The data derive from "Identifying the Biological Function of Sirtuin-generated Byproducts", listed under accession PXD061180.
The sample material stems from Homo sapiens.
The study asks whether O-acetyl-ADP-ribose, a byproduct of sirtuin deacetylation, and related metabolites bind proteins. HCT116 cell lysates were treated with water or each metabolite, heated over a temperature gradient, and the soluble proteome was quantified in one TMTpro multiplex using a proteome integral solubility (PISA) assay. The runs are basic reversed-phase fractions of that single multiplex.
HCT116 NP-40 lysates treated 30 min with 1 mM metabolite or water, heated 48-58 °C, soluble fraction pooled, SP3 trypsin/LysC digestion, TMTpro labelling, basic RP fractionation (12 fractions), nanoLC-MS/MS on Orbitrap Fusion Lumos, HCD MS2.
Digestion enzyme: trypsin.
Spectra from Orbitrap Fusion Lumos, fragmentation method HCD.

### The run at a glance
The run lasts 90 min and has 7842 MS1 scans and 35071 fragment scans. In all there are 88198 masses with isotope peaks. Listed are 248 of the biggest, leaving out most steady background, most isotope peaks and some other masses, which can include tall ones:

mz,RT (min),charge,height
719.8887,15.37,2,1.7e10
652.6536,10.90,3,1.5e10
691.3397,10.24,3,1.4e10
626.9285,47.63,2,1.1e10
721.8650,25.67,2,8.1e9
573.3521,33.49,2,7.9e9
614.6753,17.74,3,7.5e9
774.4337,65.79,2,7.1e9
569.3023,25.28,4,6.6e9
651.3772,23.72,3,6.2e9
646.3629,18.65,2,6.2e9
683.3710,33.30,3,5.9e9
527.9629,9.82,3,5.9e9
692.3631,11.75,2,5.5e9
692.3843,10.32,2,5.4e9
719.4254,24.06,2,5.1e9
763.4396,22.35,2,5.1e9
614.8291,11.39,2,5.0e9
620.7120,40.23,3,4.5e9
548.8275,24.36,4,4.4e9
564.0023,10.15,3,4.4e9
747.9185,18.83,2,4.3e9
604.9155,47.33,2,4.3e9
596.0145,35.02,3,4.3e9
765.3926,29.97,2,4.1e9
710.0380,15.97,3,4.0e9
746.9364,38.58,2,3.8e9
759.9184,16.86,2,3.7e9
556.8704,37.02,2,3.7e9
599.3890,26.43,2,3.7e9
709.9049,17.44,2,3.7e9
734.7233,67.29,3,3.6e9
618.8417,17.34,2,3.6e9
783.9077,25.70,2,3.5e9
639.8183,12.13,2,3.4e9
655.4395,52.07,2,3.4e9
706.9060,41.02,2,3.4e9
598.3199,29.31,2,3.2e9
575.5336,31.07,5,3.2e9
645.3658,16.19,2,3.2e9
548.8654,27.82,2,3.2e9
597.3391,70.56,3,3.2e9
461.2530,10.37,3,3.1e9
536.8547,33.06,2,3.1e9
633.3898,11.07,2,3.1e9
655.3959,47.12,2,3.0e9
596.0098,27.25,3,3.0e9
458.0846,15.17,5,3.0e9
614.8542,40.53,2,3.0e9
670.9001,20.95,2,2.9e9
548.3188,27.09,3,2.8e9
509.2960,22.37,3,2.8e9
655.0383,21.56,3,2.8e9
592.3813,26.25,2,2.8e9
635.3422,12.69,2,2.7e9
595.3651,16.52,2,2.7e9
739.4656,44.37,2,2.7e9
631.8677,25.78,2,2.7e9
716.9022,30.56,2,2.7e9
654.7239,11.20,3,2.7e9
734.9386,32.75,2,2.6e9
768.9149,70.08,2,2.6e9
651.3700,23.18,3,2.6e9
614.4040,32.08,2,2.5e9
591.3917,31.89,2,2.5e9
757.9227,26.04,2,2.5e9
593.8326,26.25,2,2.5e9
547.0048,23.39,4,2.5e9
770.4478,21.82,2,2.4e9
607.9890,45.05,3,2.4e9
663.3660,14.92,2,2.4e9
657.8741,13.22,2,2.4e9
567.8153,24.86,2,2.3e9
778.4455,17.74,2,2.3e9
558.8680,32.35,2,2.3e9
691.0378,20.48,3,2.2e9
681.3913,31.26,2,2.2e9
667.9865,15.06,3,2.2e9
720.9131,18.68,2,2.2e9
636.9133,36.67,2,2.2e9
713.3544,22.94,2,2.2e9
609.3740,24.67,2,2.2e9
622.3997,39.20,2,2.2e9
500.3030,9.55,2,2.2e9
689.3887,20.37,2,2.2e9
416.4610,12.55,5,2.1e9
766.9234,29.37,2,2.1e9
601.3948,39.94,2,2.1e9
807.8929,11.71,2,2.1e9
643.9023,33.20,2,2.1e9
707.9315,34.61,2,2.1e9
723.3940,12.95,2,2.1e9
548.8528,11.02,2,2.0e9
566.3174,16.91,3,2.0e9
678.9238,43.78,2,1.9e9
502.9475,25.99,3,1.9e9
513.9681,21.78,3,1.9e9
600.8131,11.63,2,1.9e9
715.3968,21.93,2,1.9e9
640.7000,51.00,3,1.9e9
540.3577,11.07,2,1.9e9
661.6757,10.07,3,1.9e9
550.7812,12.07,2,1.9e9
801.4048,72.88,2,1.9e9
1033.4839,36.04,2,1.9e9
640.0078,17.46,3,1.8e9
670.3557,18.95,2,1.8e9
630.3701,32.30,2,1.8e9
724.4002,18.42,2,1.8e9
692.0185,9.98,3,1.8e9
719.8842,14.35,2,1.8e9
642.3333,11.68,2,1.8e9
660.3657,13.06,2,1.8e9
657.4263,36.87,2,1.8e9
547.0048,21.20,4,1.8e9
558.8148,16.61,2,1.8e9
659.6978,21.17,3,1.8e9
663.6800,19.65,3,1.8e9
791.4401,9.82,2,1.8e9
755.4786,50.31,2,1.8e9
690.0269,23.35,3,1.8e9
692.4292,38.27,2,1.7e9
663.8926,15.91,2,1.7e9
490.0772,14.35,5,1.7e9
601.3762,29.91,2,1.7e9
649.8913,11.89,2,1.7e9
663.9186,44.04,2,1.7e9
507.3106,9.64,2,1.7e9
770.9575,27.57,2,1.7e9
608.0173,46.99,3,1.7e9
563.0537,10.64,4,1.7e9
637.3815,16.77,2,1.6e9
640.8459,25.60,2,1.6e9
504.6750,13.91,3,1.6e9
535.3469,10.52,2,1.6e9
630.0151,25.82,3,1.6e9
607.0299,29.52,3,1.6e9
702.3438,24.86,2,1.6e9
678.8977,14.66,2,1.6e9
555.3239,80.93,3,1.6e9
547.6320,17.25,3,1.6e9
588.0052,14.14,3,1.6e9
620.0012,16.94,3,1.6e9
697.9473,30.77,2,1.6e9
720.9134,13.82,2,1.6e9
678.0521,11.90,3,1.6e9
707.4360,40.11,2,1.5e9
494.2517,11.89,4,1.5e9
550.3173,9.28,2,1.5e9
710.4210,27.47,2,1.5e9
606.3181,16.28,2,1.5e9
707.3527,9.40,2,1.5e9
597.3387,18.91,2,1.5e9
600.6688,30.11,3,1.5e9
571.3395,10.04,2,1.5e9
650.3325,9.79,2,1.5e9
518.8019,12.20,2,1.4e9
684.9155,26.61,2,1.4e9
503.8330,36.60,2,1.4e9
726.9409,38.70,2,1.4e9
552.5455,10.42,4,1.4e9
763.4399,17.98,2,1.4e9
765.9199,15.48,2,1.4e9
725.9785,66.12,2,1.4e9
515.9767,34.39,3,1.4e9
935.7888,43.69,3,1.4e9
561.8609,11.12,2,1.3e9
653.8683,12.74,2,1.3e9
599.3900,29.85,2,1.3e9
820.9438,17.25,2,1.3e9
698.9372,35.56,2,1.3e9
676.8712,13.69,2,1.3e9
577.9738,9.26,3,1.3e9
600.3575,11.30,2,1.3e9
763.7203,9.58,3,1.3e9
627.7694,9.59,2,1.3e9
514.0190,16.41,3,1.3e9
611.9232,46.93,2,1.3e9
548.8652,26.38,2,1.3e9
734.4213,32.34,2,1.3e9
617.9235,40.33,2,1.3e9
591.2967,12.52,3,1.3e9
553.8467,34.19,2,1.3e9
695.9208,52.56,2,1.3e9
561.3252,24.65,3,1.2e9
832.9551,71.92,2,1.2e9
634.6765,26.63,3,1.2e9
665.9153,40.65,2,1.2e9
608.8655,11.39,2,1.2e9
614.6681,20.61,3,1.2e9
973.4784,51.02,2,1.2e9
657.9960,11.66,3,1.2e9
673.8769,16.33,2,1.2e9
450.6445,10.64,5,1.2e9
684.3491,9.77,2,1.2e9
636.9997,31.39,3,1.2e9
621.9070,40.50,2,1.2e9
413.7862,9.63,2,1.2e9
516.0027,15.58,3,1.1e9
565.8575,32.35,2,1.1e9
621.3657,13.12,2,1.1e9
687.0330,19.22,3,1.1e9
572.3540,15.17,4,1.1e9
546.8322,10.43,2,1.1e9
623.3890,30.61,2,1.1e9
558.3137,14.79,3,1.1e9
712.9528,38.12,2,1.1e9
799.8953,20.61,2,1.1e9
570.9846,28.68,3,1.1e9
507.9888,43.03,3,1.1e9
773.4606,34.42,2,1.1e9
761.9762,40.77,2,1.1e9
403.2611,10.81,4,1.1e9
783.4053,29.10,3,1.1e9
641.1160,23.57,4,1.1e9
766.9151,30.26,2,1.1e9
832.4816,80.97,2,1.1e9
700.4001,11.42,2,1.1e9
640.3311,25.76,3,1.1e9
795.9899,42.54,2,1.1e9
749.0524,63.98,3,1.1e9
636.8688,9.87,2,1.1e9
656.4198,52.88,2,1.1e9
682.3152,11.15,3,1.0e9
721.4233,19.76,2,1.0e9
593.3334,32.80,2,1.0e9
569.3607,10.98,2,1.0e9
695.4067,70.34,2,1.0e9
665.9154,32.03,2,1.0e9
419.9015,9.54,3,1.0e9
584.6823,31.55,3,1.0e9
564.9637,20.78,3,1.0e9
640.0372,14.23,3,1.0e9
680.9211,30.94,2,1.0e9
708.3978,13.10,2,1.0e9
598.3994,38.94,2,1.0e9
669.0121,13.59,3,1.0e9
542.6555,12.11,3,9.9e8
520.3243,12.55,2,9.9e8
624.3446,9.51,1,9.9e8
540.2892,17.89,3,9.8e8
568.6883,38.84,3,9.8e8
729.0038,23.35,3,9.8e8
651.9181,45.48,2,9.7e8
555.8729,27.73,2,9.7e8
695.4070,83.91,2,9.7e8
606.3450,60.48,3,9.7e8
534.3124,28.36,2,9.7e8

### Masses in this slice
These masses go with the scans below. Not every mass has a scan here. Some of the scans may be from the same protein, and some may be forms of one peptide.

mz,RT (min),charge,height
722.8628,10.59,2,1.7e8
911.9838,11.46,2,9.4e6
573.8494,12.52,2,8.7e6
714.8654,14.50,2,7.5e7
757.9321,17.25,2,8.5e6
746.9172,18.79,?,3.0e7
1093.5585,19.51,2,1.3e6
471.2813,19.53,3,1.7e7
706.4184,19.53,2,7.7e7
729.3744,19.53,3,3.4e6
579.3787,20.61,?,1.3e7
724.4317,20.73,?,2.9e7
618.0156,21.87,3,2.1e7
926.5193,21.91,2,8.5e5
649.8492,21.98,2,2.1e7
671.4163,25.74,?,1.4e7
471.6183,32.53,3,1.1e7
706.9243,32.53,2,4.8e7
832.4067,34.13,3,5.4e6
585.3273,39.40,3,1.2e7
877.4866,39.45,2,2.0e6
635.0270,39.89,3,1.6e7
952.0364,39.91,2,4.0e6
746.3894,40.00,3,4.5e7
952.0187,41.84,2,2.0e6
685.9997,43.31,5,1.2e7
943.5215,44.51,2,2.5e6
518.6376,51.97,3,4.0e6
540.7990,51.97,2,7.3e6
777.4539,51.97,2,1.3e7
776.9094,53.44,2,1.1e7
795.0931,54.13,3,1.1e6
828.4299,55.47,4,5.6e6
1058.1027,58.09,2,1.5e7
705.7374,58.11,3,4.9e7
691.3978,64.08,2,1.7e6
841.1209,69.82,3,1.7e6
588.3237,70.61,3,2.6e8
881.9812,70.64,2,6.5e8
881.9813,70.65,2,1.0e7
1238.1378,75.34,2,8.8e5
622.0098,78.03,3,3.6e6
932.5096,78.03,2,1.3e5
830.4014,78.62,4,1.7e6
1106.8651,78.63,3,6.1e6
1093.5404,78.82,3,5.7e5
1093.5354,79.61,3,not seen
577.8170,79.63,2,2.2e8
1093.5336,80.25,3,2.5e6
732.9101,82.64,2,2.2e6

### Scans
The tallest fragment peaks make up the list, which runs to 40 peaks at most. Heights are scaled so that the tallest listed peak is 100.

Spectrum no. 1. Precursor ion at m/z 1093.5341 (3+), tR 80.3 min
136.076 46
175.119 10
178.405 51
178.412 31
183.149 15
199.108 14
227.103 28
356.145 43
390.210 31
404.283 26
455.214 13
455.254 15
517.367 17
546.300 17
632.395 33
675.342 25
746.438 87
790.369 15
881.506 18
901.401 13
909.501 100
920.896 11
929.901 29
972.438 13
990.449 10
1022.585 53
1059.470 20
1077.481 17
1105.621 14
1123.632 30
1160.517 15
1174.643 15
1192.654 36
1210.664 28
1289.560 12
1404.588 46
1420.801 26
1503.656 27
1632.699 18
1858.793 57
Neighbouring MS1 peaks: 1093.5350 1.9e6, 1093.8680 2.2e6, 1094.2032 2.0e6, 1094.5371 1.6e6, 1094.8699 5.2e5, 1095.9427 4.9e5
Peak annotations: none made
Matches: unassigned

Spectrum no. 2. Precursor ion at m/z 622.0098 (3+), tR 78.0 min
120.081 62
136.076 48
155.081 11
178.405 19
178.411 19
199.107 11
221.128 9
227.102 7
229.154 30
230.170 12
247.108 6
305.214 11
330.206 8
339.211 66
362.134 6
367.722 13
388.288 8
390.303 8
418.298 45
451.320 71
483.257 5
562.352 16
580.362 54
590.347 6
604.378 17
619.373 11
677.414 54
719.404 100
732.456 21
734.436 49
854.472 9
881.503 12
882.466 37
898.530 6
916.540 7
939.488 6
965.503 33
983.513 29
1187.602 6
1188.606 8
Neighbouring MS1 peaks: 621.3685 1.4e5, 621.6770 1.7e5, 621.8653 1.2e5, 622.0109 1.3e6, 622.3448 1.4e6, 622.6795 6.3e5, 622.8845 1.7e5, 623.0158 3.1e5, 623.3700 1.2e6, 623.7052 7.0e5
Peak annotations:
451.32 → y1 +K[+304.2071]
580.36 → y2 +E
677.41 → y3 +P
339.21 → y3++
734.44 → y4 +G
367.72 → y4++
881.50 → y5 +F
418.30 → b1 +[+304.2071]-L
604.38 → b2 +W
719.40 → b3 +D
882.47 → b4 +Y
983.51 → b5 +T
1187.60 → b7 +FG
562.35 → y2-H2O
330.21 → y3-H2O++
965.50 → b5-H2O
390.30 → a1
854.47 → a4
155.08 → int(GP)
199.11 → int(PE-CO)
227.10 → int(PE)
120.08 → imm. F
136.08 → imm. Y
305.21 → cleaved tag
1188.61 → b7 isotope
Matches: {"[+304.2071]-LWDYTFGPEK[+304.2071]": "99%"}
Source protein: Actin-related protein 2 (ACTR2, P61160)

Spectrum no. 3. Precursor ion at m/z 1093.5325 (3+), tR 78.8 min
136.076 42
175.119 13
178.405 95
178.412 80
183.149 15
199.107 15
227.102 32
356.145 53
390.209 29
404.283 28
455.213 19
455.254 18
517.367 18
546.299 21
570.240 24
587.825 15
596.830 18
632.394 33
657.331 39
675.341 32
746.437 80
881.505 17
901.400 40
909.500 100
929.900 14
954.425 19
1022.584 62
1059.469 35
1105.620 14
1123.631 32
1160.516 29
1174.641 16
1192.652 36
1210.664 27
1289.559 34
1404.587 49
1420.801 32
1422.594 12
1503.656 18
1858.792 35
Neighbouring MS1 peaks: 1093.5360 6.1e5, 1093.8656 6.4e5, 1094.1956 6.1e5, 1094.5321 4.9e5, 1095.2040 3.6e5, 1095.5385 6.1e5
Peak annotations: none made
Matches: unknown

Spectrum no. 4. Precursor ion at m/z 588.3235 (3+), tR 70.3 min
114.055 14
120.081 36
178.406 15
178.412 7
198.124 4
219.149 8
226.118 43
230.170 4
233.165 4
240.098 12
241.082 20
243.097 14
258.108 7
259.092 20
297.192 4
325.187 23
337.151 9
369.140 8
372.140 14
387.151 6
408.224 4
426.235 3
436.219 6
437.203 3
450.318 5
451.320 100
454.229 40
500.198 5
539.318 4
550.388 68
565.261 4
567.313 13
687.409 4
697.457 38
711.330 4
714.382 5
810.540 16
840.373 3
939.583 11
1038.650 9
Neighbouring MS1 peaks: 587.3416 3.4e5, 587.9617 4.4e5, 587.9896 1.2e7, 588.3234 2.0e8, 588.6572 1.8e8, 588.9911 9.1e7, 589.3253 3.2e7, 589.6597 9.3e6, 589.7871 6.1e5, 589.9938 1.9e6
Peak annotations:
451.32 → y1 +K[+304.2071]
550.39 → y2 +V
697.46 → y3 +F
810.54 → y4 +L
939.58 → y5 +E
1038.65 → y6 +V
114.06 → b1 +[+42.0106]-A
243.10 → b2 +E
372.14 → b3 +E
500.20 → b4 +Q
687.41 → y9-H2O++
198.12 → int(QP-CO)
226.12 → int(QP)
240.10 → int(EQ-H2O)
241.08 → int(EE-H2O)
258.11 → int(EQ)
259.09 → int(EE)
325.19 → int(PQV)
369.14 → int(EEQ-H2O)
387.15 → int(EEQ)
454.23 → int(PQVE)
567.31 → int(PQVEL)
714.38 → int(PQVELF)
120.08 → imm. F
Matches: {"[+42.0106]-AEEQPQVELFVK[+304.2071]": "99%"}
Source protein: Chloride intracellular channel protein 1 (CLIC1, O00299)

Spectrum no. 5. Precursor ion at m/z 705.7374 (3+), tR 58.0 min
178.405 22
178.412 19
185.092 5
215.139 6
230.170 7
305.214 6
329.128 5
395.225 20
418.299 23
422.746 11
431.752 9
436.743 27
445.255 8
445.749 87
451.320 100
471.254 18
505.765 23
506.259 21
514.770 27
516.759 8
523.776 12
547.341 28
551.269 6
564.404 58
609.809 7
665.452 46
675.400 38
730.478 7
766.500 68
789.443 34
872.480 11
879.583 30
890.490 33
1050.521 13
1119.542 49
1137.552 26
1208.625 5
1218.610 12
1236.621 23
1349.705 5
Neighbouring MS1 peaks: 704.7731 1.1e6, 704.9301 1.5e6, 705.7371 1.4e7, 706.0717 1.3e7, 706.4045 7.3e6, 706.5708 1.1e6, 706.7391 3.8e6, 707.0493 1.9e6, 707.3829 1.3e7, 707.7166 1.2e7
Peak annotations:
451.32 → y1 +K[+304.2071]
564.40 → y2 +L
665.45 → y3 +T
766.50 → y4 +T
879.58 → y5 +I
418.30 → b1 +[+304.2071]-L
547.34 → b2 +E
675.40 → b3 +Q
789.44 → b4 +N
890.49 → b5 +T
1050.52 → b6 +C[+57.0215]
1137.55 → b7 +S
1236.62 → b8 +V
1349.71 → b9 +I
872.48 → b5-H2O
1119.54 → b7-H2O
1218.61 → b8-H2O
1208.63 → a8
215.14 → int(IT)
305.21 → cleaved tag
Matches: {"[+304.2071]-LEQNTC[+57.0215]SVITTLK[+304.2071]": "99%"}
Source protein: WD repeat and FYVE domain-containing protein 1 (WDFY1, Q8IWB7)

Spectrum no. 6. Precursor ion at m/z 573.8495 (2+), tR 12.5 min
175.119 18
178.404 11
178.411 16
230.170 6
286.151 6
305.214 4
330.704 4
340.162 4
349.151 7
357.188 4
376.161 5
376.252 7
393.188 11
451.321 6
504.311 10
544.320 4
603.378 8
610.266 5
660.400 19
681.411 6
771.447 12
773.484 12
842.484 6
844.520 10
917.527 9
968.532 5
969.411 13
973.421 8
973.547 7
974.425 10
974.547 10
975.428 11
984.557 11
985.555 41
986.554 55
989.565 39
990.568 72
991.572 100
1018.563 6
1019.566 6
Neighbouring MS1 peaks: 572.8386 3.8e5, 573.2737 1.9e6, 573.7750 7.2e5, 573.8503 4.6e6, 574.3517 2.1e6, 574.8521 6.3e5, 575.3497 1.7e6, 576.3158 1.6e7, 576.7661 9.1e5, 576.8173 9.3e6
Peak annotations:
175.12 → y1 +R
544.32 → y5
771.45 → y8 +GAV
376.25 → b1 +[+304.2071]-A
504.31 → b3 +GA
603.38 → b4 +V
660.40 → b5 +G
773.48 → b6 +L
844.52 → b7 +A
286.15 → y2-NH3
357.19 → y3-NH3
305.21 → cleaved tag
Matches: {"[+304.2071]-AGAVGLAQR": "99%"}
Source protein: Medium-chain specific acyl-CoA dehydrogenase, mitochondrial (ACADM, P11310)

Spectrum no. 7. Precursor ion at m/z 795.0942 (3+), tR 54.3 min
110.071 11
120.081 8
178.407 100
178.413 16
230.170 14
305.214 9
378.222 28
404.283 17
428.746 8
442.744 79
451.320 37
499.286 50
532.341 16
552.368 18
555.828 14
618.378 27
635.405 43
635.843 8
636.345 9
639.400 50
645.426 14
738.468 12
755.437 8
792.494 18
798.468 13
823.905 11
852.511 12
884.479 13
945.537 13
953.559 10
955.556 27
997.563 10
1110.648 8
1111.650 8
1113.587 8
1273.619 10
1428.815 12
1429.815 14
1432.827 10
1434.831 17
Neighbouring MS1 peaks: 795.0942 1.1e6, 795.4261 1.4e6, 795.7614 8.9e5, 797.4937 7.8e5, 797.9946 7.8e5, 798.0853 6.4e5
Peak annotations:
451.32 → y1 +K[+304.2071]
552.37 → y2 +T
639.40 → y3 +S
738.47 → y4 +V
852.51 → y5 +N
953.56 → y6 +T
1113.59 → y7 +C[+57.0215]
1273.62 → y8 +C[+57.0215]
618.38 → b3 +[+304.2071]-EAL
755.44 → b4 +H
378.22 → b4++
884.48 → b5 +E
442.74 → b5++
997.56 → b6 +L
499.29 → b6++
1110.65 → b7 +L
555.83 → b7++
635.84 → b8++ +C[+57.0215]
110.07 → imm. H
305.21 → cleaved tag
636.35 → b8++ isotope
1111.65 → b7 isotope
Matches: {"[+304.2071]-EALHELLC[+57.0215]C[+57.0215]TNVSTK[+304.2071]": "99%"}
Source protein: Integrator complex subunit 4 (INTS4, Q96HW7)

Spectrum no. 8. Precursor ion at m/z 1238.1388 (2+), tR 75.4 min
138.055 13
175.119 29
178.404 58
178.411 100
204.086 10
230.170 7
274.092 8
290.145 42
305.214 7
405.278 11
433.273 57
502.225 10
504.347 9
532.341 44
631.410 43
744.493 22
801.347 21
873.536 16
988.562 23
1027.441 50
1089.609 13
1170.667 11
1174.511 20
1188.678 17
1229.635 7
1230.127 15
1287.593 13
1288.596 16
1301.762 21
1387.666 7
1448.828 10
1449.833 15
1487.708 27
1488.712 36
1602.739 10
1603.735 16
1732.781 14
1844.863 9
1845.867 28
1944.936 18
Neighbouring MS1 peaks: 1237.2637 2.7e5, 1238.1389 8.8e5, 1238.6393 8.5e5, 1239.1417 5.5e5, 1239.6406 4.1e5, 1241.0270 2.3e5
Peak annotations:
175.12 → y1 +R
290.15 → y2 +D
502.23 → y4 +PD
801.35 → y8
1027.44 → y10 +PE
1174.51 → y11 +F
1287.59 → y12 +L
1487.71 → y14 +TV
1602.74 → y15 +D
1844.86 → y17 +LE
433.27 → b1 +[+304.2071]-Q
532.34 → b2 +V
631.41 → b3 +V
744.49 → b4 +L
873.54 → b5 +E
988.56 → b6 +D
1089.61 → b7 +T
1188.68 → b8 +V
1301.76 → b9 +L
1448.83 → b10 +F
1170.67 → b8-H2O
405.28 → a1
504.35 → a2
305.21 → cleaved tag
1288.60 → y12 isotope
1449.83 → b10 isotope
1488.71 → y14 isotope
1603.74 → y15 isotope
Matches: {"[+304.2071]-QVVLEDTVLFPEGGGQPDDR": "99%"}
Source protein: Alanyl-tRNA editing protein Aarsd1 (AARSD1, Q9BTE6)

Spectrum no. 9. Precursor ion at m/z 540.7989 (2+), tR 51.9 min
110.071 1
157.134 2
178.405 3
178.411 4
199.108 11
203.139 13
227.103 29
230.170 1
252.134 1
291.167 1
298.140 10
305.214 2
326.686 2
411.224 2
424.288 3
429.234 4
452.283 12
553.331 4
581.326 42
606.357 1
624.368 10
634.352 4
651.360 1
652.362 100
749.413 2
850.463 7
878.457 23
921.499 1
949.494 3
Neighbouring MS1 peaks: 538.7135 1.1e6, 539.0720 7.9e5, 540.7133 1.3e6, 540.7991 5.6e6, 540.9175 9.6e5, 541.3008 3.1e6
Peak annotations:
203.14 → y2 +AL
429.23 → y4 +PE
452.28 → b1 +[+304.2071]-F
581.33 → b2 +E
652.36 → b3 +A
749.41 → b4 +P
878.46 → b5 +E
949.49 → b6 +A
411.22 → y4-H2O
634.35 → b3-H2O
424.29 → a1
553.33 → a2
624.37 → a3
850.46 → a5
921.50 → a6
199.11 → int(PE-CO)
227.10 → int(PE)
298.14 → int(EAP)
305.21 → cleaved tag
Matches: {"[+304.2071]-FEAPEAL": "99%"}
Source protein: Actin-related protein 2 (ACTR2, P61160)

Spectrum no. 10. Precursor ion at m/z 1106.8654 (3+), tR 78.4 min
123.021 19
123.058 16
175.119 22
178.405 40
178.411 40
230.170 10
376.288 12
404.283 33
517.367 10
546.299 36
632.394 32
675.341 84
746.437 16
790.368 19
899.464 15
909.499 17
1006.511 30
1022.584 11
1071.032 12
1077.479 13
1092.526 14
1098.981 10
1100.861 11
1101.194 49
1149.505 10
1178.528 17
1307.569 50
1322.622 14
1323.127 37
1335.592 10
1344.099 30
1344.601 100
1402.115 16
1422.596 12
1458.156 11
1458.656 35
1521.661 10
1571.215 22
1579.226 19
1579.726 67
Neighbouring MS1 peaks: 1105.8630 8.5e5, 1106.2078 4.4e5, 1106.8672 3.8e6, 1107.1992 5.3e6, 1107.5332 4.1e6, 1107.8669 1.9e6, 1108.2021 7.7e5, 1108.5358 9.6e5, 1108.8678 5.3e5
Peak annotations:
175.12 → y1 +R
546.30 → y5
675.34 → y6 +E
790.37 → y7 +D
1077.48 → y10 +SAE
1178.53 → y11 +T
1307.57 → y12 +E
1422.60 → y13 +D
1521.66 → y14 +V
1344.10 → y24++
1458.16 → y26++ +LD
404.28 → b1 +[+304.2071]-V
517.37 → b2 +L
632.39 → b3 +D
746.44 → b4 +N
909.50 → b5 +Y
1022.58 → b6 +L
1335.59 → y24-NH3++
376.29 → a1
1100.86 → prec-H2O+++
1101.19 → prec-NH3+++
1458.66 → y26++ isotope
Matches: {"[+304.2071]-VLDNYLTSPLPEEVDETSAEDEGVSQR with a sodium ion in place of a proton (+21.982 Da); the site is not settled": "90%"}
Source protein: Chloride intracellular channel protein 1 (CLIC1, O00299)

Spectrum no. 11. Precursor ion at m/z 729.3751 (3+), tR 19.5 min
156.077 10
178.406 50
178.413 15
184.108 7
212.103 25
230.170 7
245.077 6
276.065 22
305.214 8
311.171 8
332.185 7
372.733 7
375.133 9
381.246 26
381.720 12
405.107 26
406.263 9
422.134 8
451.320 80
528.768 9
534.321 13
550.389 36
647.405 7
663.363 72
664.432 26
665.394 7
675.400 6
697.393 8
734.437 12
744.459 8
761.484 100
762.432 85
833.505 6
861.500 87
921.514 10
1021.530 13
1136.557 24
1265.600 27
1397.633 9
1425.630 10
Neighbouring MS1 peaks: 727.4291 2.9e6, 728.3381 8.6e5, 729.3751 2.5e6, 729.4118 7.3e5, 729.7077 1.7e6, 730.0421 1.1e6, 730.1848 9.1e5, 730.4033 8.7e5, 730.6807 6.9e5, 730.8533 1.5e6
Peak annotations:
451.32 → y1 +K[+304.2071]
550.39 → y2 +V
664.43 → y3 +N
761.48 → y4 +P
381.25 → y4++
921.51 → y5 +C[+57.0215]
406.26 → b1 +[+304.2071]-T
534.32 → b2 +Q
663.36 → b3 +E
762.43 → b4 +V
861.50 → b5 +V
1021.53 → b6 +C[+57.0215]
1136.56 → b7 +D
1265.60 → b8 +E
1425.63 → b9 +C[+57.0215]
647.41 → y3-NH3
744.46 → y4-NH3
372.73 → y4-NH3++
734.44 → a4
833.51 → a5
1397.63 → a9
184.11 → int(PN-CO)
212.10 → int(PN)
245.08 → int(DE)
276.07 → int(C[+57.0215]D)
311.17 → int(PNV)
375.13 → int(VC[+57.0215]D)
405.11 → int(C[+57.0215]DE)
305.21 → cleaved tag
Matches: {"[+304.2071]-TQEVVC[+57.0215]DEC[+57.0215]PNVK[+304.2071]": "99%"}
Source protein: DnaJ homolog subfamily B member 11 (DNAJB11, Q9UBS4)

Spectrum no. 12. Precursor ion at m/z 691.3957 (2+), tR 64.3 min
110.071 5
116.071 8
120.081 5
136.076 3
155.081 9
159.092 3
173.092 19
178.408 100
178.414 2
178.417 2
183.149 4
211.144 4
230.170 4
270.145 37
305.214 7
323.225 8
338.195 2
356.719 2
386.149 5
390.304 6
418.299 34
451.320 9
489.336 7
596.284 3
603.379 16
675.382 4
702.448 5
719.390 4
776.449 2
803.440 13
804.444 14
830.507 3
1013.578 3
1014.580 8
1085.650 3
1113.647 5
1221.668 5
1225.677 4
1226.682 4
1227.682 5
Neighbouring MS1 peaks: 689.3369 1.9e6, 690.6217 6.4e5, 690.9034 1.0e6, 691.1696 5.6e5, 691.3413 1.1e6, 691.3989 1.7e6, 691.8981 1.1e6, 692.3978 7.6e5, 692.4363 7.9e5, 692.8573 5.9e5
Peak annotations:
116.07 → y1 +P
173.09 → y2 +G
270.15 → y3 +P
418.30 → b1 +[+304.2071]-L
675.38 → b3 +PC[+57.0215]
803.44 → b4 +Q
1013.58 → b6 +PL
155.08 → y2-H2O
390.30 → a1
386.15 → int(PC[+57.0215]Q)
596.28 → int(PC[+57.0215]QPL)
305.21 → cleaved tag
Matches: {"[+304.2071]-LPC[+57.0215]QPLVPGP": "99%"}
Source protein: LIM domain-containing protein 1 (LIMD1, Q9UGP4)

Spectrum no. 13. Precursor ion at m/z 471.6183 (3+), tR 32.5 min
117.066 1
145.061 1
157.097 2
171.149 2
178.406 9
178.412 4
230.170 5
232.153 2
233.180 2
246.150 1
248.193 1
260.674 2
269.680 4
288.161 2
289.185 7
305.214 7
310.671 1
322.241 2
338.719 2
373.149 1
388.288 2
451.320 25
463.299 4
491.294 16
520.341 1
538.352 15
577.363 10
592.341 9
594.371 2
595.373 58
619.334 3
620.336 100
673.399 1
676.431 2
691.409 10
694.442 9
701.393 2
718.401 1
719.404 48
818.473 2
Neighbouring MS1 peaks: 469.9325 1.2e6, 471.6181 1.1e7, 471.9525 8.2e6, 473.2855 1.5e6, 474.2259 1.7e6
Peak annotations:
451.32 → y1 +K[+304.2071]
538.35 → y2 +S
269.68 → y2++
595.37 → y3 +G
694.44 → y4 +V
232.15 → y4+++
491.29 → b1 +[+304.2071]-W
620.34 → b2 +E
719.40 → b3 +V
818.47 → b4 +V
520.34 → y2-H2O
260.67 → y2-H2O++
577.36 → y3-H2O
289.19 → y3-H2O++
676.43 → y4-H2O
338.72 → y4-H2O++
701.39 → b3-H2O
463.30 → a1
592.34 → a2
691.41 → a3
117.07 → int(GS-CO)
145.06 → int(GS)
157.10 → int(VG)
305.21 → cleaved tag
Matches: {"[+304.2071]-WEVVGSK[+304.2071]": "99%"}
Source protein: LIM domain-containing protein 1 (LIMD1, Q9UGP4)

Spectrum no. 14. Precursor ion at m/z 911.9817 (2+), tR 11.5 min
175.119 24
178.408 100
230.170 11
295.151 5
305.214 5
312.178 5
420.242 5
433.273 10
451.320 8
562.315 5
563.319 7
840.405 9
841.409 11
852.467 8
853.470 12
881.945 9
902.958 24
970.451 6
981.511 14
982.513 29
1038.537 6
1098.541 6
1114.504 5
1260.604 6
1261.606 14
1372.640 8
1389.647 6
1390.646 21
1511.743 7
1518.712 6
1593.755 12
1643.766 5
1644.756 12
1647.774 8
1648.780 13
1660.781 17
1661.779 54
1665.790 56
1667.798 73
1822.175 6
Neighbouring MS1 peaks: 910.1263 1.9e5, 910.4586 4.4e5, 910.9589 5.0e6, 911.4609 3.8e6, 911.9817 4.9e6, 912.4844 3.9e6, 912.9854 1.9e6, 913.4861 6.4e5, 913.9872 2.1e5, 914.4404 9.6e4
Peak annotations:
451.32 → y1 +K[+304.2071]
1372.64 → b10
305.21 → cleaved tag
Matches: {"[+304.2071]-C[+57.0215]GAEDHVEAVK[+304.2071]": "50%", "[+304.2071]-AGPPHTC[+57.0215]PLC[+57.0215]PRR": "10%"}
More than one sequence is compatible with the scan.
Source protein: Alanyl-tRNA editing protein Aarsd1 (AARSD1, Q9BTE6), if the peptide is right

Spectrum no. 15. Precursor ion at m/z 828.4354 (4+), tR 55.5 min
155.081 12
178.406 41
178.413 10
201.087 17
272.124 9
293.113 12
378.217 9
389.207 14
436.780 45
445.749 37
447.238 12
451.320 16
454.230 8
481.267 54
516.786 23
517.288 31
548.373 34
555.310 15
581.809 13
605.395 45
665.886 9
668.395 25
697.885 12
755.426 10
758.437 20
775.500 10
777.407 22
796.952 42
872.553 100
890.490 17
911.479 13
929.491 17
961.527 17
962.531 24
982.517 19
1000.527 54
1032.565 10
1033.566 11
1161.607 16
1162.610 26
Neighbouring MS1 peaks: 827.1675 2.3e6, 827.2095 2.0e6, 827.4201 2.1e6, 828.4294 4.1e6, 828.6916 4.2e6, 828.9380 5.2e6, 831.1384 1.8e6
Peak annotations:
451.32 → y1 +K[+304.2071]
548.37 → y2 +P
605.40 → y3 +G
775.50 → y5 +GL
872.55 → y6 +P
436.78 → y6++
555.31 → b2 +[+304.2071]-SY
668.40 → b3 +L
755.43 → b4 +S
929.49 → b6 +SS
1000.53 → b7 +A
911.48 → b6-H2O
982.52 → b7-H2O
155.08 → int(PG)
272.12 → int(PSS)
454.23 → int(PAGLD)
Matches: {"[+304.2071]-SYLSSSAPSSSPAGLDGSQQGAVPGLGPK[+304.2071]": "90%"}
Source protein: LIM domain-containing protein 1 (LIMD1, Q9UGP4)

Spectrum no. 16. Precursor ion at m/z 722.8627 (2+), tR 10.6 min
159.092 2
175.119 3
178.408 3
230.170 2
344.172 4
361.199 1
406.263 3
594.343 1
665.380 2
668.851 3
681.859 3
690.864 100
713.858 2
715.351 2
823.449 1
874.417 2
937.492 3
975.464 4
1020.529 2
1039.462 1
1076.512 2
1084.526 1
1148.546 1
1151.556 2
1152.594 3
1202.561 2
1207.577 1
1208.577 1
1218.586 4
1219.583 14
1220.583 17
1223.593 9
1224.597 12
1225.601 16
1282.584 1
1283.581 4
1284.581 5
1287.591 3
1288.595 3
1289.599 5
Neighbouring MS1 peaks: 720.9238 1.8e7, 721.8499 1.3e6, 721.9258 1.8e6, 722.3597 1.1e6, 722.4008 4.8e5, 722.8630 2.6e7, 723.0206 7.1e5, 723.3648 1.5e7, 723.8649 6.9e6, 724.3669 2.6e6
Peak annotations:
175.12 → y1 +R
361.20 → y2 +W
1039.46 → y10
406.26 → b1 +[+304.2071]-T
594.34 → b3 +TS
665.38 → b4 +A
823.45 → b6 +GT
937.49 → b8 +GG
1084.53 → b9 +M[+15.9949]
344.17 → y2-NH3
874.42 → y9-CH4SO
975.46 → y10-CH4SO
1020.53 → b9-CH4SO
690.86 → prec-CH4SO++
713.86 → prec-H2O++
159.09 → imm. W
Matches: {"[+304.2071]-TTSAGTGGM[+15.9949]WR": "90%"}
Source protein: Protein transport protein Sec61 subunit beta (SEC61B, P60468)

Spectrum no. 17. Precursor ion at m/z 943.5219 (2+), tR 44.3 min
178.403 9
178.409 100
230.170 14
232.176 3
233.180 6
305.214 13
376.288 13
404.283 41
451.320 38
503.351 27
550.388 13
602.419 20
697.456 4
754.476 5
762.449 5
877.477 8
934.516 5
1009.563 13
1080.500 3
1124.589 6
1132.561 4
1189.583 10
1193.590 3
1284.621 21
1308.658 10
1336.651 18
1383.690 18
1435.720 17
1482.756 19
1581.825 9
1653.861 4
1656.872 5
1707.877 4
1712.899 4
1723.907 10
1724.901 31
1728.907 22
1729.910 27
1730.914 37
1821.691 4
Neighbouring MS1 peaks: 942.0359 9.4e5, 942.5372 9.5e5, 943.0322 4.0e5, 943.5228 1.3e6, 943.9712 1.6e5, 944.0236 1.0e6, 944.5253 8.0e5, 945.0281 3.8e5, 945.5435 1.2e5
Peak annotations:
451.32 → y1 +K[+304.2071]
550.39 → y2 +V
697.46 → y3 +F
754.48 → y4 +G
1009.56 → y7 +N[-17.0265]GT
1124.59 → y8 +D
1284.62 → y9 +C[+57.0215]
1383.69 → y10 +V
1482.76 → y11 +V
404.28 → b1 +[+304.2071]-V
503.35 → b2 +V
602.42 → b3 +V
762.45 → b4 +C[+57.0215]
877.48 → b5 +D
1132.56 → b8 +N[-17.0265]GT
1189.58 → b9 +G
1336.65 → b10 +F
1435.72 → b11 +V
376.29 → a1
1308.66 → a10
934.52 → prec-H2O++
305.21 → cleaved tag
Matches: {"[+304.2071]-VVVC[+57.0215]DN[-17.0265]GTGFVK[+304.2071]": "70%"}
Source protein: Actin-related protein 2 (ACTR2, P61160), if the peptide is right

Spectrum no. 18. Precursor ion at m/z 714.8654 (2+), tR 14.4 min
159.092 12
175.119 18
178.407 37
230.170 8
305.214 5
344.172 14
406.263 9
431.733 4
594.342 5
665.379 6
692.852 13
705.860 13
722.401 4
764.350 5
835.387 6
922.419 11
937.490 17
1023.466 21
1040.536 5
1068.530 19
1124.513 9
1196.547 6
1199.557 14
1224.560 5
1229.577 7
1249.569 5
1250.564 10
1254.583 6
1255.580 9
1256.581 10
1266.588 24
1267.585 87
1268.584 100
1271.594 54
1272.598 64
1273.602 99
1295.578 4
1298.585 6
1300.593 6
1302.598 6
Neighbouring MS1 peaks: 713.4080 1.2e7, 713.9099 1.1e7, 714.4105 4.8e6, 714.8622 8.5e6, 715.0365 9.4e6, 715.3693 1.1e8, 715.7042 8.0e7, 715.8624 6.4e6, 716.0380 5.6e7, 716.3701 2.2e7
Relative to scan 16, the neutral mass is about 15.99 Da lighter. Shared peaks include scan 16's b1, b3, b4, b8 and y1. Moved by the same mass: scan 16's b9 to 1068.53, y10 to 1023.47.
Peak annotations:
175.12 → y1 +R
764.35 → y7
835.39 → y8 +A
922.42 → y9 +S
1023.47 → y10 +T
406.26 → b1 +[+304.2071]-T
594.34 → b3 +TS
665.38 → b4 +A
722.40 → b5 +G
937.49 → b8 +TGG
1068.53 → b9 +M
344.17 → y2-NH3
1040.54 → a9
705.86 → prec-H2O++
159.09 → imm. W
305.21 → cleaved tag
Matches: {"[+304.2071]-TTSAGTGGMWR": "99%"}
Source protein: Protein transport protein Sec61 subunit beta (SEC61B, P60468)

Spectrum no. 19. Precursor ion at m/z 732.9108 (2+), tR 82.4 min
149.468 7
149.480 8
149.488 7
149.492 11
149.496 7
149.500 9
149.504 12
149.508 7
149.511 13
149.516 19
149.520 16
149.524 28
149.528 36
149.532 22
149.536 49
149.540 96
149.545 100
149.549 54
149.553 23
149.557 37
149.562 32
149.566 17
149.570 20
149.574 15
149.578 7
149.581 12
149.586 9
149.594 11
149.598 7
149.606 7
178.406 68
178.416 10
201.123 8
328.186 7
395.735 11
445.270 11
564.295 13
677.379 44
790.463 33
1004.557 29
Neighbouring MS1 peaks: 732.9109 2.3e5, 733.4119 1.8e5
Peak annotations:
564.30 → b3 +[+304.2071]-GSD
677.38 → b4 +I
790.46 → b5 +I
1004.56 → b7 +VD
201.12 → y2-H2O
Matches: {"[+304.2071]-GSDIIVDLEVT": "70%"}
Source protein: DnaJ homolog subfamily B member 11 (DNAJB11, Q9UBS4), if the peptide is right

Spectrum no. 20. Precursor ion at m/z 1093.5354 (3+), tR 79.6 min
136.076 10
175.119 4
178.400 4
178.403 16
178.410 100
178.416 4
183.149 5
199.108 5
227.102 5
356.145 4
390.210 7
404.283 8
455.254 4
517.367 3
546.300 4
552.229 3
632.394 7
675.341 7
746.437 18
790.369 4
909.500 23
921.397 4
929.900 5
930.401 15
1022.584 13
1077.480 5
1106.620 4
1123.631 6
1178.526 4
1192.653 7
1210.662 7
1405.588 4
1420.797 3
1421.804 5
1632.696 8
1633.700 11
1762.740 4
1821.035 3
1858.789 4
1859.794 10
Peak annotations:
175.12 → y1 +R
390.21 → y3 +SQ
546.30 → y5 +GV
675.34 → y6 +E
790.37 → y7 +D
1077.48 → y10 +SAE
1178.53 → y11 +T
1632.70 → y15
1858.79 → y17 +PE
929.90 → y17++
404.28 → b1 +[+304.2071]-V
517.37 → b2 +L
632.39 → b3 +D
746.44 → b4 +N
909.50 → b5 +Y
1022.58 → b6 +L
1123.63 → b7 +T
1210.66 → b8 +S
1420.80 → b10 +PL
1192.65 → b8-H2O
199.11 → int(PE-CO)
227.10 → int(PE)
356.15 → int(PEE)
552.23 → int(PEEVD[-18.0106])
136.08 → imm. Y
1421.80 → b10 isotope
1633.70 → y15 isotope
Matches: {"[+304.2071]-VLDNYLTSPLPEEVD[-18.0106]ETSAEDEGVSQR": "35%", "[+304.2071]-VLDNYLTSPLPEE[-18.0106]VDETSAEDEGVSQR": "25%", "[+304.2071]-VLDNYLTSPLPEEVDE[-18.0106]TSAEDEGVSQR": "20%", "[+304.2071]-VLDNYLTSPLPE[-18.0106]EVDETSAEDEGVSQR": "5%"}
The doubt is over which residue is modified.
Source protein: Chloride intracellular channel protein 1 (CLIC1, O00299)

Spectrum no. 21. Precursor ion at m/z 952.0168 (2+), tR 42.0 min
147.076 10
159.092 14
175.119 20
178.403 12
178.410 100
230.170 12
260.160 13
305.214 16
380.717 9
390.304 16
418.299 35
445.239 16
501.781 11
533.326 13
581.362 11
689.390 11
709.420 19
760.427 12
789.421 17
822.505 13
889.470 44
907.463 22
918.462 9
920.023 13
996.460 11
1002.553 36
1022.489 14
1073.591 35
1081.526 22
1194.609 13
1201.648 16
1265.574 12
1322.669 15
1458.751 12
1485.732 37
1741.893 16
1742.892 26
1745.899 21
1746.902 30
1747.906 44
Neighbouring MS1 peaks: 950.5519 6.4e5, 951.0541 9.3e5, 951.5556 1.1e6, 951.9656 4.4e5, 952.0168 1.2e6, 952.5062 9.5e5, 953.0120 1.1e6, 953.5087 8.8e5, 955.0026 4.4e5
Peak annotations:
175.12 → y1 +R
789.42 → y7
918.46 → y8 +E
1081.53 → y9 +Y
1194.61 → y10 +I
1322.67 → y11 +Q
1485.73 → y12 +Y
418.30 → b1 +[+304.2071]-I
581.36 → b2 +Y
709.42 → b3 +Q
822.51 → b4 +I
390.30 → a1
305.21 → cleaved tag
Matches: {"[+304.2071]-IYQIYEGTSQIQR": "99%"}
Source protein: Medium-chain specific acyl-CoA dehydrogenase, mitochondrial (ACADM, P11310)

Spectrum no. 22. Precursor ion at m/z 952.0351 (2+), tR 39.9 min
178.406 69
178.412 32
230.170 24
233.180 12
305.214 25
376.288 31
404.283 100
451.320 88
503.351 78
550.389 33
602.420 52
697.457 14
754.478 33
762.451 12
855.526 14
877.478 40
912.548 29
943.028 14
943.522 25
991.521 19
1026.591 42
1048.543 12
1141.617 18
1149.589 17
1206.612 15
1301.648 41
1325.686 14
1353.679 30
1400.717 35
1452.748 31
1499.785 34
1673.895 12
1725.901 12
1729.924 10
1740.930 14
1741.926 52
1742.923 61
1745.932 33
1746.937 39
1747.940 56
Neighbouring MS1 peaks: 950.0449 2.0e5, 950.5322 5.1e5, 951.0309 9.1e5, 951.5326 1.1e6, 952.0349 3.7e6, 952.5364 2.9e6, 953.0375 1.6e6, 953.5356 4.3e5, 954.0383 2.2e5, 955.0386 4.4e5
Peak annotations:
451.32 → y1 +K[+304.2071]
550.39 → y2 +V
697.46 → y3 +F
754.48 → y4 +G
855.53 → y5 +T
912.55 → y6 +G
1026.59 → y7 +N
1141.62 → y8 +D
1301.65 → y9 +C[+57.0215]
1400.72 → y10 +V
1499.79 → y11 +V
404.28 → b1 +[+304.2071]-V
503.35 → b2 +V
602.42 → b3 +V
762.45 → b4 +C[+57.0215]
877.48 → b5 +D
991.52 → b6 +N
1048.54 → b7 +G
1149.59 → b8 +T
1206.61 → b9 +G
1353.68 → b10 +F
1452.75 → b11 +V
376.29 → a1
1325.69 → a10
943.03 → prec-H2O++
943.52 → prec-NH3++
305.21 → cleaved tag
Matches: {"[+304.2071]-VVVC[+57.0215]DNGTGFVK[+304.2071]": "99%"}
Source protein: Actin-related protein 2 (ACTR2, P61160)

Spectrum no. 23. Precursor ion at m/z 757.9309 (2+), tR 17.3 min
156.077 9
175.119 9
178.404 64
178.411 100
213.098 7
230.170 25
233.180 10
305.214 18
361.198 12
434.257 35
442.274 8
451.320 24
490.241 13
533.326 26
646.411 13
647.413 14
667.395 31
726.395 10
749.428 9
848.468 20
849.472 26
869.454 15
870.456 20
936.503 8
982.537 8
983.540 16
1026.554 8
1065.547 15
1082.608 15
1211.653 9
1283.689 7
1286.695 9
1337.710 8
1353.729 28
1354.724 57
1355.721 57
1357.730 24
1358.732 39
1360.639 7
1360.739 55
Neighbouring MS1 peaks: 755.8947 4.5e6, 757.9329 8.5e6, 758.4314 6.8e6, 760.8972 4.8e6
Peak annotations:
451.32 → y1 +K[+304.2071]
667.40 → y3 +SE
869.45 → y5 +SD
982.54 → y6 +L
434.26 → b1 +[+304.2071]-E
533.33 → b2 +V
646.41 → b3 +L
848.47 → b5 +SD
305.21 → cleaved tag
Matches: {"[+304.2071]-EVLSDSEK[+304.2071]": "99%"}
Source protein: DnaJ homolog subfamily B member 11 (DNAJB11, Q9UBS4)

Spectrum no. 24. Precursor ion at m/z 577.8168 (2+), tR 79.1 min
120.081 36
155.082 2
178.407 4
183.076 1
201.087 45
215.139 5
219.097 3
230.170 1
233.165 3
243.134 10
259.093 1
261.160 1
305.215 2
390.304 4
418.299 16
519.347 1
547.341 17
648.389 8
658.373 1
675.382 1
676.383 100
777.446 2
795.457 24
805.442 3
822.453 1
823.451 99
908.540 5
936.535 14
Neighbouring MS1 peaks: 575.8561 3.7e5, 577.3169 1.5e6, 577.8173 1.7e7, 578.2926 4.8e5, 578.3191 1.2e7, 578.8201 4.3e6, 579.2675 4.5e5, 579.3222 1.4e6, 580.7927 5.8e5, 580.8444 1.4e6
Peak annotations:
219.10 → y2 +EA
418.30 → b1 +[+304.2071]-I
547.34 → b2 +E
676.38 → b3 +E
823.45 → b4 +F
936.54 → b5 +L
201.09 → y2-H2O
658.37 → b3-H2O
805.44 → b4-H2O
390.30 → a1
519.35 → a2
648.39 → a3
795.46 → a4
908.54 → a5
215.14 → int(LE-CO)
233.17 → int(FL-CO)
243.13 → int(LE)
259.09 → int(EE)
261.16 → int(FL)
120.08 → imm. F
305.22 → cleaved tag
Matches: {"[+304.2071]-IEEFLEA": "95%"}
Source protein: Chloride intracellular channel protein 1 (CLIC1, O00299) (or a close relative)

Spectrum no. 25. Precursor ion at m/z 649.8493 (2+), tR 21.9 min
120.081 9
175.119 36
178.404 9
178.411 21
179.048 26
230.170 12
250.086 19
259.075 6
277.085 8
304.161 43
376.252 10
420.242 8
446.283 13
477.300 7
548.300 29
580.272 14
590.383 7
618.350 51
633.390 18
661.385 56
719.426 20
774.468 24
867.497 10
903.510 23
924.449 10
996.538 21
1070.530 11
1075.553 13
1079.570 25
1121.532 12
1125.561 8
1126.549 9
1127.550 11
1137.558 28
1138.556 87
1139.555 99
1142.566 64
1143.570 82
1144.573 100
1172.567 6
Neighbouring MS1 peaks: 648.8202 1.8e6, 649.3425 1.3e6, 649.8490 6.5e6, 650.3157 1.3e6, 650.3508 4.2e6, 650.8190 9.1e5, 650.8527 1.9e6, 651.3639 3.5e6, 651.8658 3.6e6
Peak annotations:
175.12 → y1 +R
304.16 → y2 +E
580.27 → y4 +FE
376.25 → b1 +[+304.2071]-A
477.30 → b2 +T
590.38 → b3 +L
719.43 → b4 +E
120.08 → imm. F
Matches: {"[+304.2071]-ATLEFEER": "90%"}
Source protein: Protein phosphatase Slingshot homolog 2 (SSH2, Q76I76)

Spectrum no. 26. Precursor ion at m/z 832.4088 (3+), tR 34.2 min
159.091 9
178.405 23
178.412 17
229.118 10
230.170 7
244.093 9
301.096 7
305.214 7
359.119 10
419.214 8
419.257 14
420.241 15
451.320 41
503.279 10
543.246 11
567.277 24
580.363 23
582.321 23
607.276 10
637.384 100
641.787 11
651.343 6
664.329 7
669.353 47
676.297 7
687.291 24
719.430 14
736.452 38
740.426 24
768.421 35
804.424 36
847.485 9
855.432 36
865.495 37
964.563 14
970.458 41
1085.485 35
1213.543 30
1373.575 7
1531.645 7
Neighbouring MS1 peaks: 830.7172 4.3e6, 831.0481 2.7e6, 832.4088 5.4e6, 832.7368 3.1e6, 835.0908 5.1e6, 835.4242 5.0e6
Peak annotations:
451.32 → y1 +K[+304.2071]
580.36 → y2 +E
637.38 → y3 +G
736.45 → y4 +V
865.50 → y5 +E
964.56 → y6 +V
419.26 → b1 +[+304.2071]-N
582.32 → b2 +Y
669.35 → b3 +S
855.43 → b4 +W
970.46 → b5 +D
1085.49 → b6 +D
1213.54 → b7 +Q
1373.58 → b8 +C[+57.0215]
1531.65 → b10 +SA
719.43 → y4-NH3
847.49 → y5-H2O
651.34 → b3-H2O
229.12 → int(VE)
244.09 → int(DQ)
359.12 → int(DDQ)
159.09 → imm. W
305.21 → cleaved tag
Matches: {"[+304.2071]-NYSWDDQC[+57.0215]SAVEVGEK[+304.2071]": "99%"}
Source protein: Zinc finger FYVE domain-containing protein 9 (ZFYVE9, O95405)

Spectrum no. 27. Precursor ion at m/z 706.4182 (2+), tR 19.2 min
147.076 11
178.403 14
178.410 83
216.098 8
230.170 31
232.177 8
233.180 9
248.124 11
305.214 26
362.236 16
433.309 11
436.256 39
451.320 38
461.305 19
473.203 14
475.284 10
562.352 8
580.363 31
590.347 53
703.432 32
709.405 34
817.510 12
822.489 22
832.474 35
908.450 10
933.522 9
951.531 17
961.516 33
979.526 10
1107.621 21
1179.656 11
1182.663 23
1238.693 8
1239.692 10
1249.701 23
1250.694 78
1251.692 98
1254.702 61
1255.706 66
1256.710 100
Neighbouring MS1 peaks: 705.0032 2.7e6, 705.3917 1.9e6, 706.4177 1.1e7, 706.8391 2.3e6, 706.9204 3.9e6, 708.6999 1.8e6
Peak annotations:
451.32 → y1 +K[+304.2071]
580.36 → y2 +E
709.41 → y3 +E
822.49 → y4 +I
951.53 → y5 +E
362.24 → b1 +[+304.2071]-G
461.31 → b2 +V
590.35 → b3 +E
703.43 → b4 +I
832.47 → b5 +E
961.52 → b6 +E
933.52 → y5-H2O
433.31 → a2
562.35 → a3
305.21 → cleaved tag
Matches: {"[+304.2071]-GVEIEEK[+304.2071]": "85%", "[+304.2071]-GVELEEK[+304.2071]": "15%"}
The I/L forms fit the peaks equally well.
Source protein: Phosphopantothenate--cysteine ligase (PPCS, Q9HAB8) (or a close relative)

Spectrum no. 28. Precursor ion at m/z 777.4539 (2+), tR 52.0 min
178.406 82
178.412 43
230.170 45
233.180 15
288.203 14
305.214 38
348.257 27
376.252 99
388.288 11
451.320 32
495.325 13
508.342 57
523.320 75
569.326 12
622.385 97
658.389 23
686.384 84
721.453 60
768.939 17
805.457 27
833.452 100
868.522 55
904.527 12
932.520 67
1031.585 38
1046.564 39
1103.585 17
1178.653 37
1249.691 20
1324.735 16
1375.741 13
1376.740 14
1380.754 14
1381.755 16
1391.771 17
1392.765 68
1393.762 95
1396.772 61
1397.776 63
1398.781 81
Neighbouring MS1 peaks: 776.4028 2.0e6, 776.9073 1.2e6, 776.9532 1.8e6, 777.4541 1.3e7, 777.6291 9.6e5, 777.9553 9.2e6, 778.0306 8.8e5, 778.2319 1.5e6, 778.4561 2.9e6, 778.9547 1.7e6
Peak annotations:
451.32 → y1 +K[+304.2071]
508.34 → y2 +G
622.39 → y3 +N
721.45 → y4 +V
868.52 → y5 +F
1031.59 → y6 +Y
1178.65 → y7 +F
376.25 → b1 +[+304.2071]-A
523.32 → b2 +F
686.38 → b3 +Y
833.45 → b4 +F
932.52 → b5 +V
1046.56 → b6 +N
1103.59 → b7 +G
348.26 → a1
495.33 → a2
658.39 → a3
805.46 → a4
904.53 → a5
768.94 → prec-NH3++
305.21 → cleaved tag
Matches: {"[+304.2071]-AFYFVNGK[+304.2071]": "99%"}
Source protein: LIM domain-containing protein 1 (LIMD1, Q9UGP4)

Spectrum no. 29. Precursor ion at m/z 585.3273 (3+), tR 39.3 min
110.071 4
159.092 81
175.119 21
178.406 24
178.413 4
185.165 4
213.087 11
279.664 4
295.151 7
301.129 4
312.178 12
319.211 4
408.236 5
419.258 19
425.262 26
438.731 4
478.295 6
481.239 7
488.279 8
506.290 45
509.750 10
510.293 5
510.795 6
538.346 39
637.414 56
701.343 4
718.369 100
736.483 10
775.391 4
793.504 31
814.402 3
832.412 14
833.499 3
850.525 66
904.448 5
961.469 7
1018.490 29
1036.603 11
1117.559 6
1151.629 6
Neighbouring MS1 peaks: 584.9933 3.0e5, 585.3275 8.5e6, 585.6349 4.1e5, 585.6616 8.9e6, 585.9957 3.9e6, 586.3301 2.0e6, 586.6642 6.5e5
Peak annotations:
175.12 → y1 +R
312.18 → y2 +H
425.26 → y3 +L
538.35 → y4 +I
637.41 → y5 +V
319.21 → y5++
736.48 → y6 +V
793.50 → y7 +G
850.53 → y8 +G
1036.60 → y9 +W
1151.63 → y10 +D
419.26 → b1 +[+304.2071]-N
506.29 → b2 +S
718.37 → b4 +PD
904.45 → b5 +W
961.47 → b6 +G
1018.49 → b7 +G
1117.56 → b8 +V
295.15 → y2-NH3
408.24 → y3-NH3
833.50 → y8-NH3
510.29 → y9-NH3++
488.28 → b2-H2O
701.34 → b4-NH3
478.30 → a2
213.09 → int(PD)
301.13 → int(WGG)
110.07 → imm. H
159.09 → imm. W
510.80 → y9-NH3++ isotope
Matches: {"[+304.2071]-NSPDWGGVVILHR": "99%"}
Source protein: Alanyl-tRNA editing protein Aarsd1 (AARSD1, Q9BTE6)

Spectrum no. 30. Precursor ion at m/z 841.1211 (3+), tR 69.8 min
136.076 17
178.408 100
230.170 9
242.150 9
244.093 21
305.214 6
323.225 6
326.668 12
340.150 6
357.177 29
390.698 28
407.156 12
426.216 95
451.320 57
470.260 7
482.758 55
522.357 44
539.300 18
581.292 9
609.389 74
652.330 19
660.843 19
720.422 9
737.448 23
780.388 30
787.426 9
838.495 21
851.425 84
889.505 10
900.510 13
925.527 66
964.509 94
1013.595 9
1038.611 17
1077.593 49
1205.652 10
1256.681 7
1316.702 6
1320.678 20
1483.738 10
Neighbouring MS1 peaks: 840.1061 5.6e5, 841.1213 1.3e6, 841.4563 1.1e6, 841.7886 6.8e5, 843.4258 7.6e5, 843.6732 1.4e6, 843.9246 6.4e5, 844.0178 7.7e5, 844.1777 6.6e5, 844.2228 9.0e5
Peak annotations:
451.32 → y1 +K[+304.2071]
522.36 → y2 +A
609.39 → y3 +S
737.45 → y4 +Q
838.50 → y5 +T
925.53 → y6 +S
1038.61 → y7 +I
1316.70 → y9 +DY
581.29 → b2 +[+304.2071]-M[+15.9949]E
652.33 → b3 +A
780.39 → b4 +Q
851.43 → b5 +A
964.51 → b6 +L
1077.59 → b7 +L
1205.65 → b8 +Q
1320.68 → b9 +D
1483.74 → b10 +Y
720.42 → y4-NH3
787.43 → b5-CH4SO
900.51 → b6-CH4SO
1013.60 → b7-CH4SO
1256.68 → b9-CH4SO
242.15 → int(LQ)
244.09 → int(QD)
357.18 → int(LQD)
407.16 → int(QDY)
470.26 → int(LLQD)
136.08 → imm. Y
305.21 → cleaved tag
Matches: {"[+304.2071]-M[+15.9949]EAQALLQDYISTQSAK[+304.2071]": "99%"}
Source protein: Alanyl-tRNA editing protein Aarsd1 (AARSD1, Q9BTE6)

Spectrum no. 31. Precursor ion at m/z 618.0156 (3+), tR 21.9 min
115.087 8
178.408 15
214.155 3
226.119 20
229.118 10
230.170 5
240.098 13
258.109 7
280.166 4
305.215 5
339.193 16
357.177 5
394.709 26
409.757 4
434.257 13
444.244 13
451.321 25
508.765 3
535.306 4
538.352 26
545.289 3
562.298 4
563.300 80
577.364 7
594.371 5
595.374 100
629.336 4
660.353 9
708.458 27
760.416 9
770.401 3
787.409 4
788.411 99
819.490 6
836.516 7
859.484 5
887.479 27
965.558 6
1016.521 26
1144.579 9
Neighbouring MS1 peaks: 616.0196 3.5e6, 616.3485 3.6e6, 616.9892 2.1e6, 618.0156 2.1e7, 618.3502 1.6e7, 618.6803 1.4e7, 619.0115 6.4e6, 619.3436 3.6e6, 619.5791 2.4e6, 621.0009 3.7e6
Peak annotations:
451.32 → y1 +K[+304.2071]
538.35 → y2 +S
595.37 → y3 +G
708.46 → y4 +L
836.52 → y5 +Q
965.56 → y6 +E
434.26 → b1 +[+304.2071]-E
563.30 → b2 +E
660.35 → b3 +P
788.41 → b4 +Q
887.48 → b5 +V
1016.52 → b6 +E
1144.58 → b7 +Q
577.36 → y3-H2O
819.49 → y5-NH3
409.76 → y5-H2O++
545.29 → b2-H2O
770.40 → b4-H2O
535.31 → a2
760.42 → a4
859.48 → a5
226.12 → int(PQ)
229.12 → int(VE)
240.10 → int(EQ-H2O)
258.11 → int(EQ)
357.18 → int(QVE)
305.22 → cleaved tag
Matches: {"[+304.2071]-EEPQVEQLGSK[+304.2071]": "99%"}
Source protein: Uncharacterized protein C6orf47 (C6orf47, O95873)

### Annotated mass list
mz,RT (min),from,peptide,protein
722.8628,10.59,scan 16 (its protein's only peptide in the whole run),[+304.2071]-TTSAGTGGM[+15.9949]WR,SEC61B (rests on one peptide)
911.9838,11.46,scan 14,[+304.2071]-C[+57.0215]GAEDHVEAVK[+304.2071] (only a guess),"AARSD1, if the peptide is right"
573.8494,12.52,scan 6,[+304.2071]-AGAVGLAQR,ACADM
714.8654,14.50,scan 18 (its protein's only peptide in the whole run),[+304.2071]-TTSAGTGGMWR,SEC61B (rests on one peptide)
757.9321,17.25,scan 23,[+304.2071]-EVLSDSEK[+304.2071],DNAJB11
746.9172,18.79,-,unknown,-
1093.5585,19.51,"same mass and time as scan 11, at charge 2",[+304.2071]-TQEVVC[+57.0215]DEC[+57.0215]PNVK[+304.2071],DNAJB11
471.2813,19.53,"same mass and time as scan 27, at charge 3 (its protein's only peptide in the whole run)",[+304.2071]-GVEIEEK[+304.2071],PPCS (or a close relative) (rests on one peptide)
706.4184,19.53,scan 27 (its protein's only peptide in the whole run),[+304.2071]-GVEIEEK[+304.2071],PPCS (or a close relative) (rests on one peptide)
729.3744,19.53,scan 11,[+304.2071]-TQEVVC[+57.0215]DEC[+57.0215]PNVK[+304.2071],DNAJB11
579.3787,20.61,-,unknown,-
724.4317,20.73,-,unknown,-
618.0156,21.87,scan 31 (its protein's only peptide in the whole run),[+304.2071]-EEPQVEQLGSK[+304.2071],C6orf47 (rests on one peptide)
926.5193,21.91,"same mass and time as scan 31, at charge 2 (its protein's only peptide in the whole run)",[+304.2071]-EEPQVEQLGSK[+304.2071],C6orf47 (rests on one peptide)
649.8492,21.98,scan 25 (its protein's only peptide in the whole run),[+304.2071]-ATLEFEER,SSH2 (rests on one peptide)
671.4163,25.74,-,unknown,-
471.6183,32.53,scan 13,[+304.2071]-WEVVGSK[+304.2071],LIMD1
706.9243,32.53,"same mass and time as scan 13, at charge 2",[+304.2071]-WEVVGSK[+304.2071],LIMD1
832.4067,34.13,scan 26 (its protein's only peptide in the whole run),[+304.2071]-NYSWDDQC[+57.0215]SAVEVGEK[+304.2071],ZFYVE9 (rests on one peptide)
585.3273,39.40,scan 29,[+304.2071]-NSPDWGGVVILHR,AARSD1
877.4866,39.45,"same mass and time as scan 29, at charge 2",[+304.2071]-NSPDWGGVVILHR,AARSD1
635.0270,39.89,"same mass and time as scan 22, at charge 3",[+304.2071]-VVVC[+57.0215]DNGTGFVK[+304.2071],ACTR2
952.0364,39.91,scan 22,[+304.2071]-VVVC[+57.0215]DNGTGFVK[+304.2071],ACTR2
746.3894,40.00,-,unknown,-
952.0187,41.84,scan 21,[+304.2071]-IYQIYEGTSQIQR,ACADM
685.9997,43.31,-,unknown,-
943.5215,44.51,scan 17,[+304.2071]-VVVC[+57.0215]DN[-17.0265]GTGFVK[+304.2071] (uncertain),"ACTR2, if the peptide is right"
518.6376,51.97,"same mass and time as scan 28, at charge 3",[+304.2071]-AFYFVNGK[+304.2071],LIMD1
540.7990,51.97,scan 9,[+304.2071]-FEAPEAL,ACTR2
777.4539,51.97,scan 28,[+304.2071]-AFYFVNGK[+304.2071],LIMD1
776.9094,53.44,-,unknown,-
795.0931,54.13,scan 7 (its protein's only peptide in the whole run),[+304.2071]-EALHELLC[+57.0215]C[+57.0215]TNVSTK[+304.2071],INTS4 (rests on one peptide)
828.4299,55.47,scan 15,[+304.2071]-SYLSSSAPSSSPAGLDGSQQGAVPGLGPK[+304.2071],LIMD1
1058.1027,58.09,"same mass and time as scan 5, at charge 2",[+304.2071]-LEQNTC[+57.0215]SVITTLK[+304.2071],WDFY1
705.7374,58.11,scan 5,[+304.2071]-LEQNTC[+57.0215]SVITTLK[+304.2071],WDFY1
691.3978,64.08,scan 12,[+304.2071]-LPC[+57.0215]QPLVPGP,LIMD1
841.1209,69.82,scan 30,[+304.2071]-M[+15.9949]EAQALLQDYISTQSAK[+304.2071],AARSD1
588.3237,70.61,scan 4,[+42.0106]-AEEQPQVELFVK[+304.2071],CLIC1
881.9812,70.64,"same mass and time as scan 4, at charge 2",[+42.0106]-AEEQPQVELFVK[+304.2071],CLIC1
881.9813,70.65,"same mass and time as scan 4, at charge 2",[+42.0106]-AEEQPQVELFVK[+304.2071],CLIC1
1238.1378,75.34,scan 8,[+304.2071]-QVVLEDTVLFPEGGGQPDDR,AARSD1
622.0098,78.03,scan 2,[+304.2071]-LWDYTFGPEK[+304.2071],ACTR2
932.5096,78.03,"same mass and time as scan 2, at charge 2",[+304.2071]-LWDYTFGPEK[+304.2071],ACTR2
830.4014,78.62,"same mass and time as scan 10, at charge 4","[+304.2071]-VLDNYLTSPLPEEVDETSAEDEGVSQR and a sodium ion in place of a proton (+21.982 Da), position not fixed by the fragments",CLIC1
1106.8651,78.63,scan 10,"[+304.2071]-VLDNYLTSPLPEEVDETSAEDEGVSQR, carrying a sodium ion in place of a proton (+21.982 Da) at an undetermined site",CLIC1
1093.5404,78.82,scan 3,unknown,-
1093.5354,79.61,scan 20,[+304.2071]-VLDNYLTSPLPEEVD[-18.0106]ETSAEDEGVSQR (site uncertain),CLIC1
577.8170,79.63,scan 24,[+304.2071]-IEEFLEA,CLIC1 (or a close relative)
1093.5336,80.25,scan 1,unknown,-
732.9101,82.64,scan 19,[+304.2071]-GSDIIVDLEVT (uncertain),"DNAJB11, if the peptide is right"

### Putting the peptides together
- Scans 2, 9 and 22: 3 peptides of Actin-related protein 2 (ACTR2, P61160). These scans cover residues 8-19, 88-97 and 259-265 of its 394 residues. Scan 17 may belong here too.
- Scans 4, 10, 20 and 24: 3 peptides of Chloride intracellular channel protein 1 (CLIC1, O00299). These scans cover residues 2-13, 80-86 and 139-165 of its 241 residues. 1 of the peptides could also come from a close relative.
- Scans 6 and 21: 2 peptides of Medium-chain specific acyl-CoA dehydrogenase, mitochondrial (ACADM, P11310). These scans cover residues 286-294 and 396-408 of its 421 residues.
- Scans 8, 29 and 30: 3 peptides of Alanyl-tRNA editing protein Aarsd1 (AARSD1, Q9BTE6). These scans cover residues 42-61, 306-318 and 395-411 of its 412 residues. Scan 14 may belong here too.
- Scans 11 and 23: 2 peptides of DnaJ homolog subfamily B member 11 (DNAJB11, Q9UBS4). These scans cover residues 75-82 and 188-200 of its 358 residues. Scan 19 may belong here too.
- Scans 12, 13, 15 and 28: 4 peptides of LIM domain-containing protein 1 (LIMD1, Q9UGP4). These scans cover residues 90-96, 343-371, 429-438 and 511-518 of its 676 residues.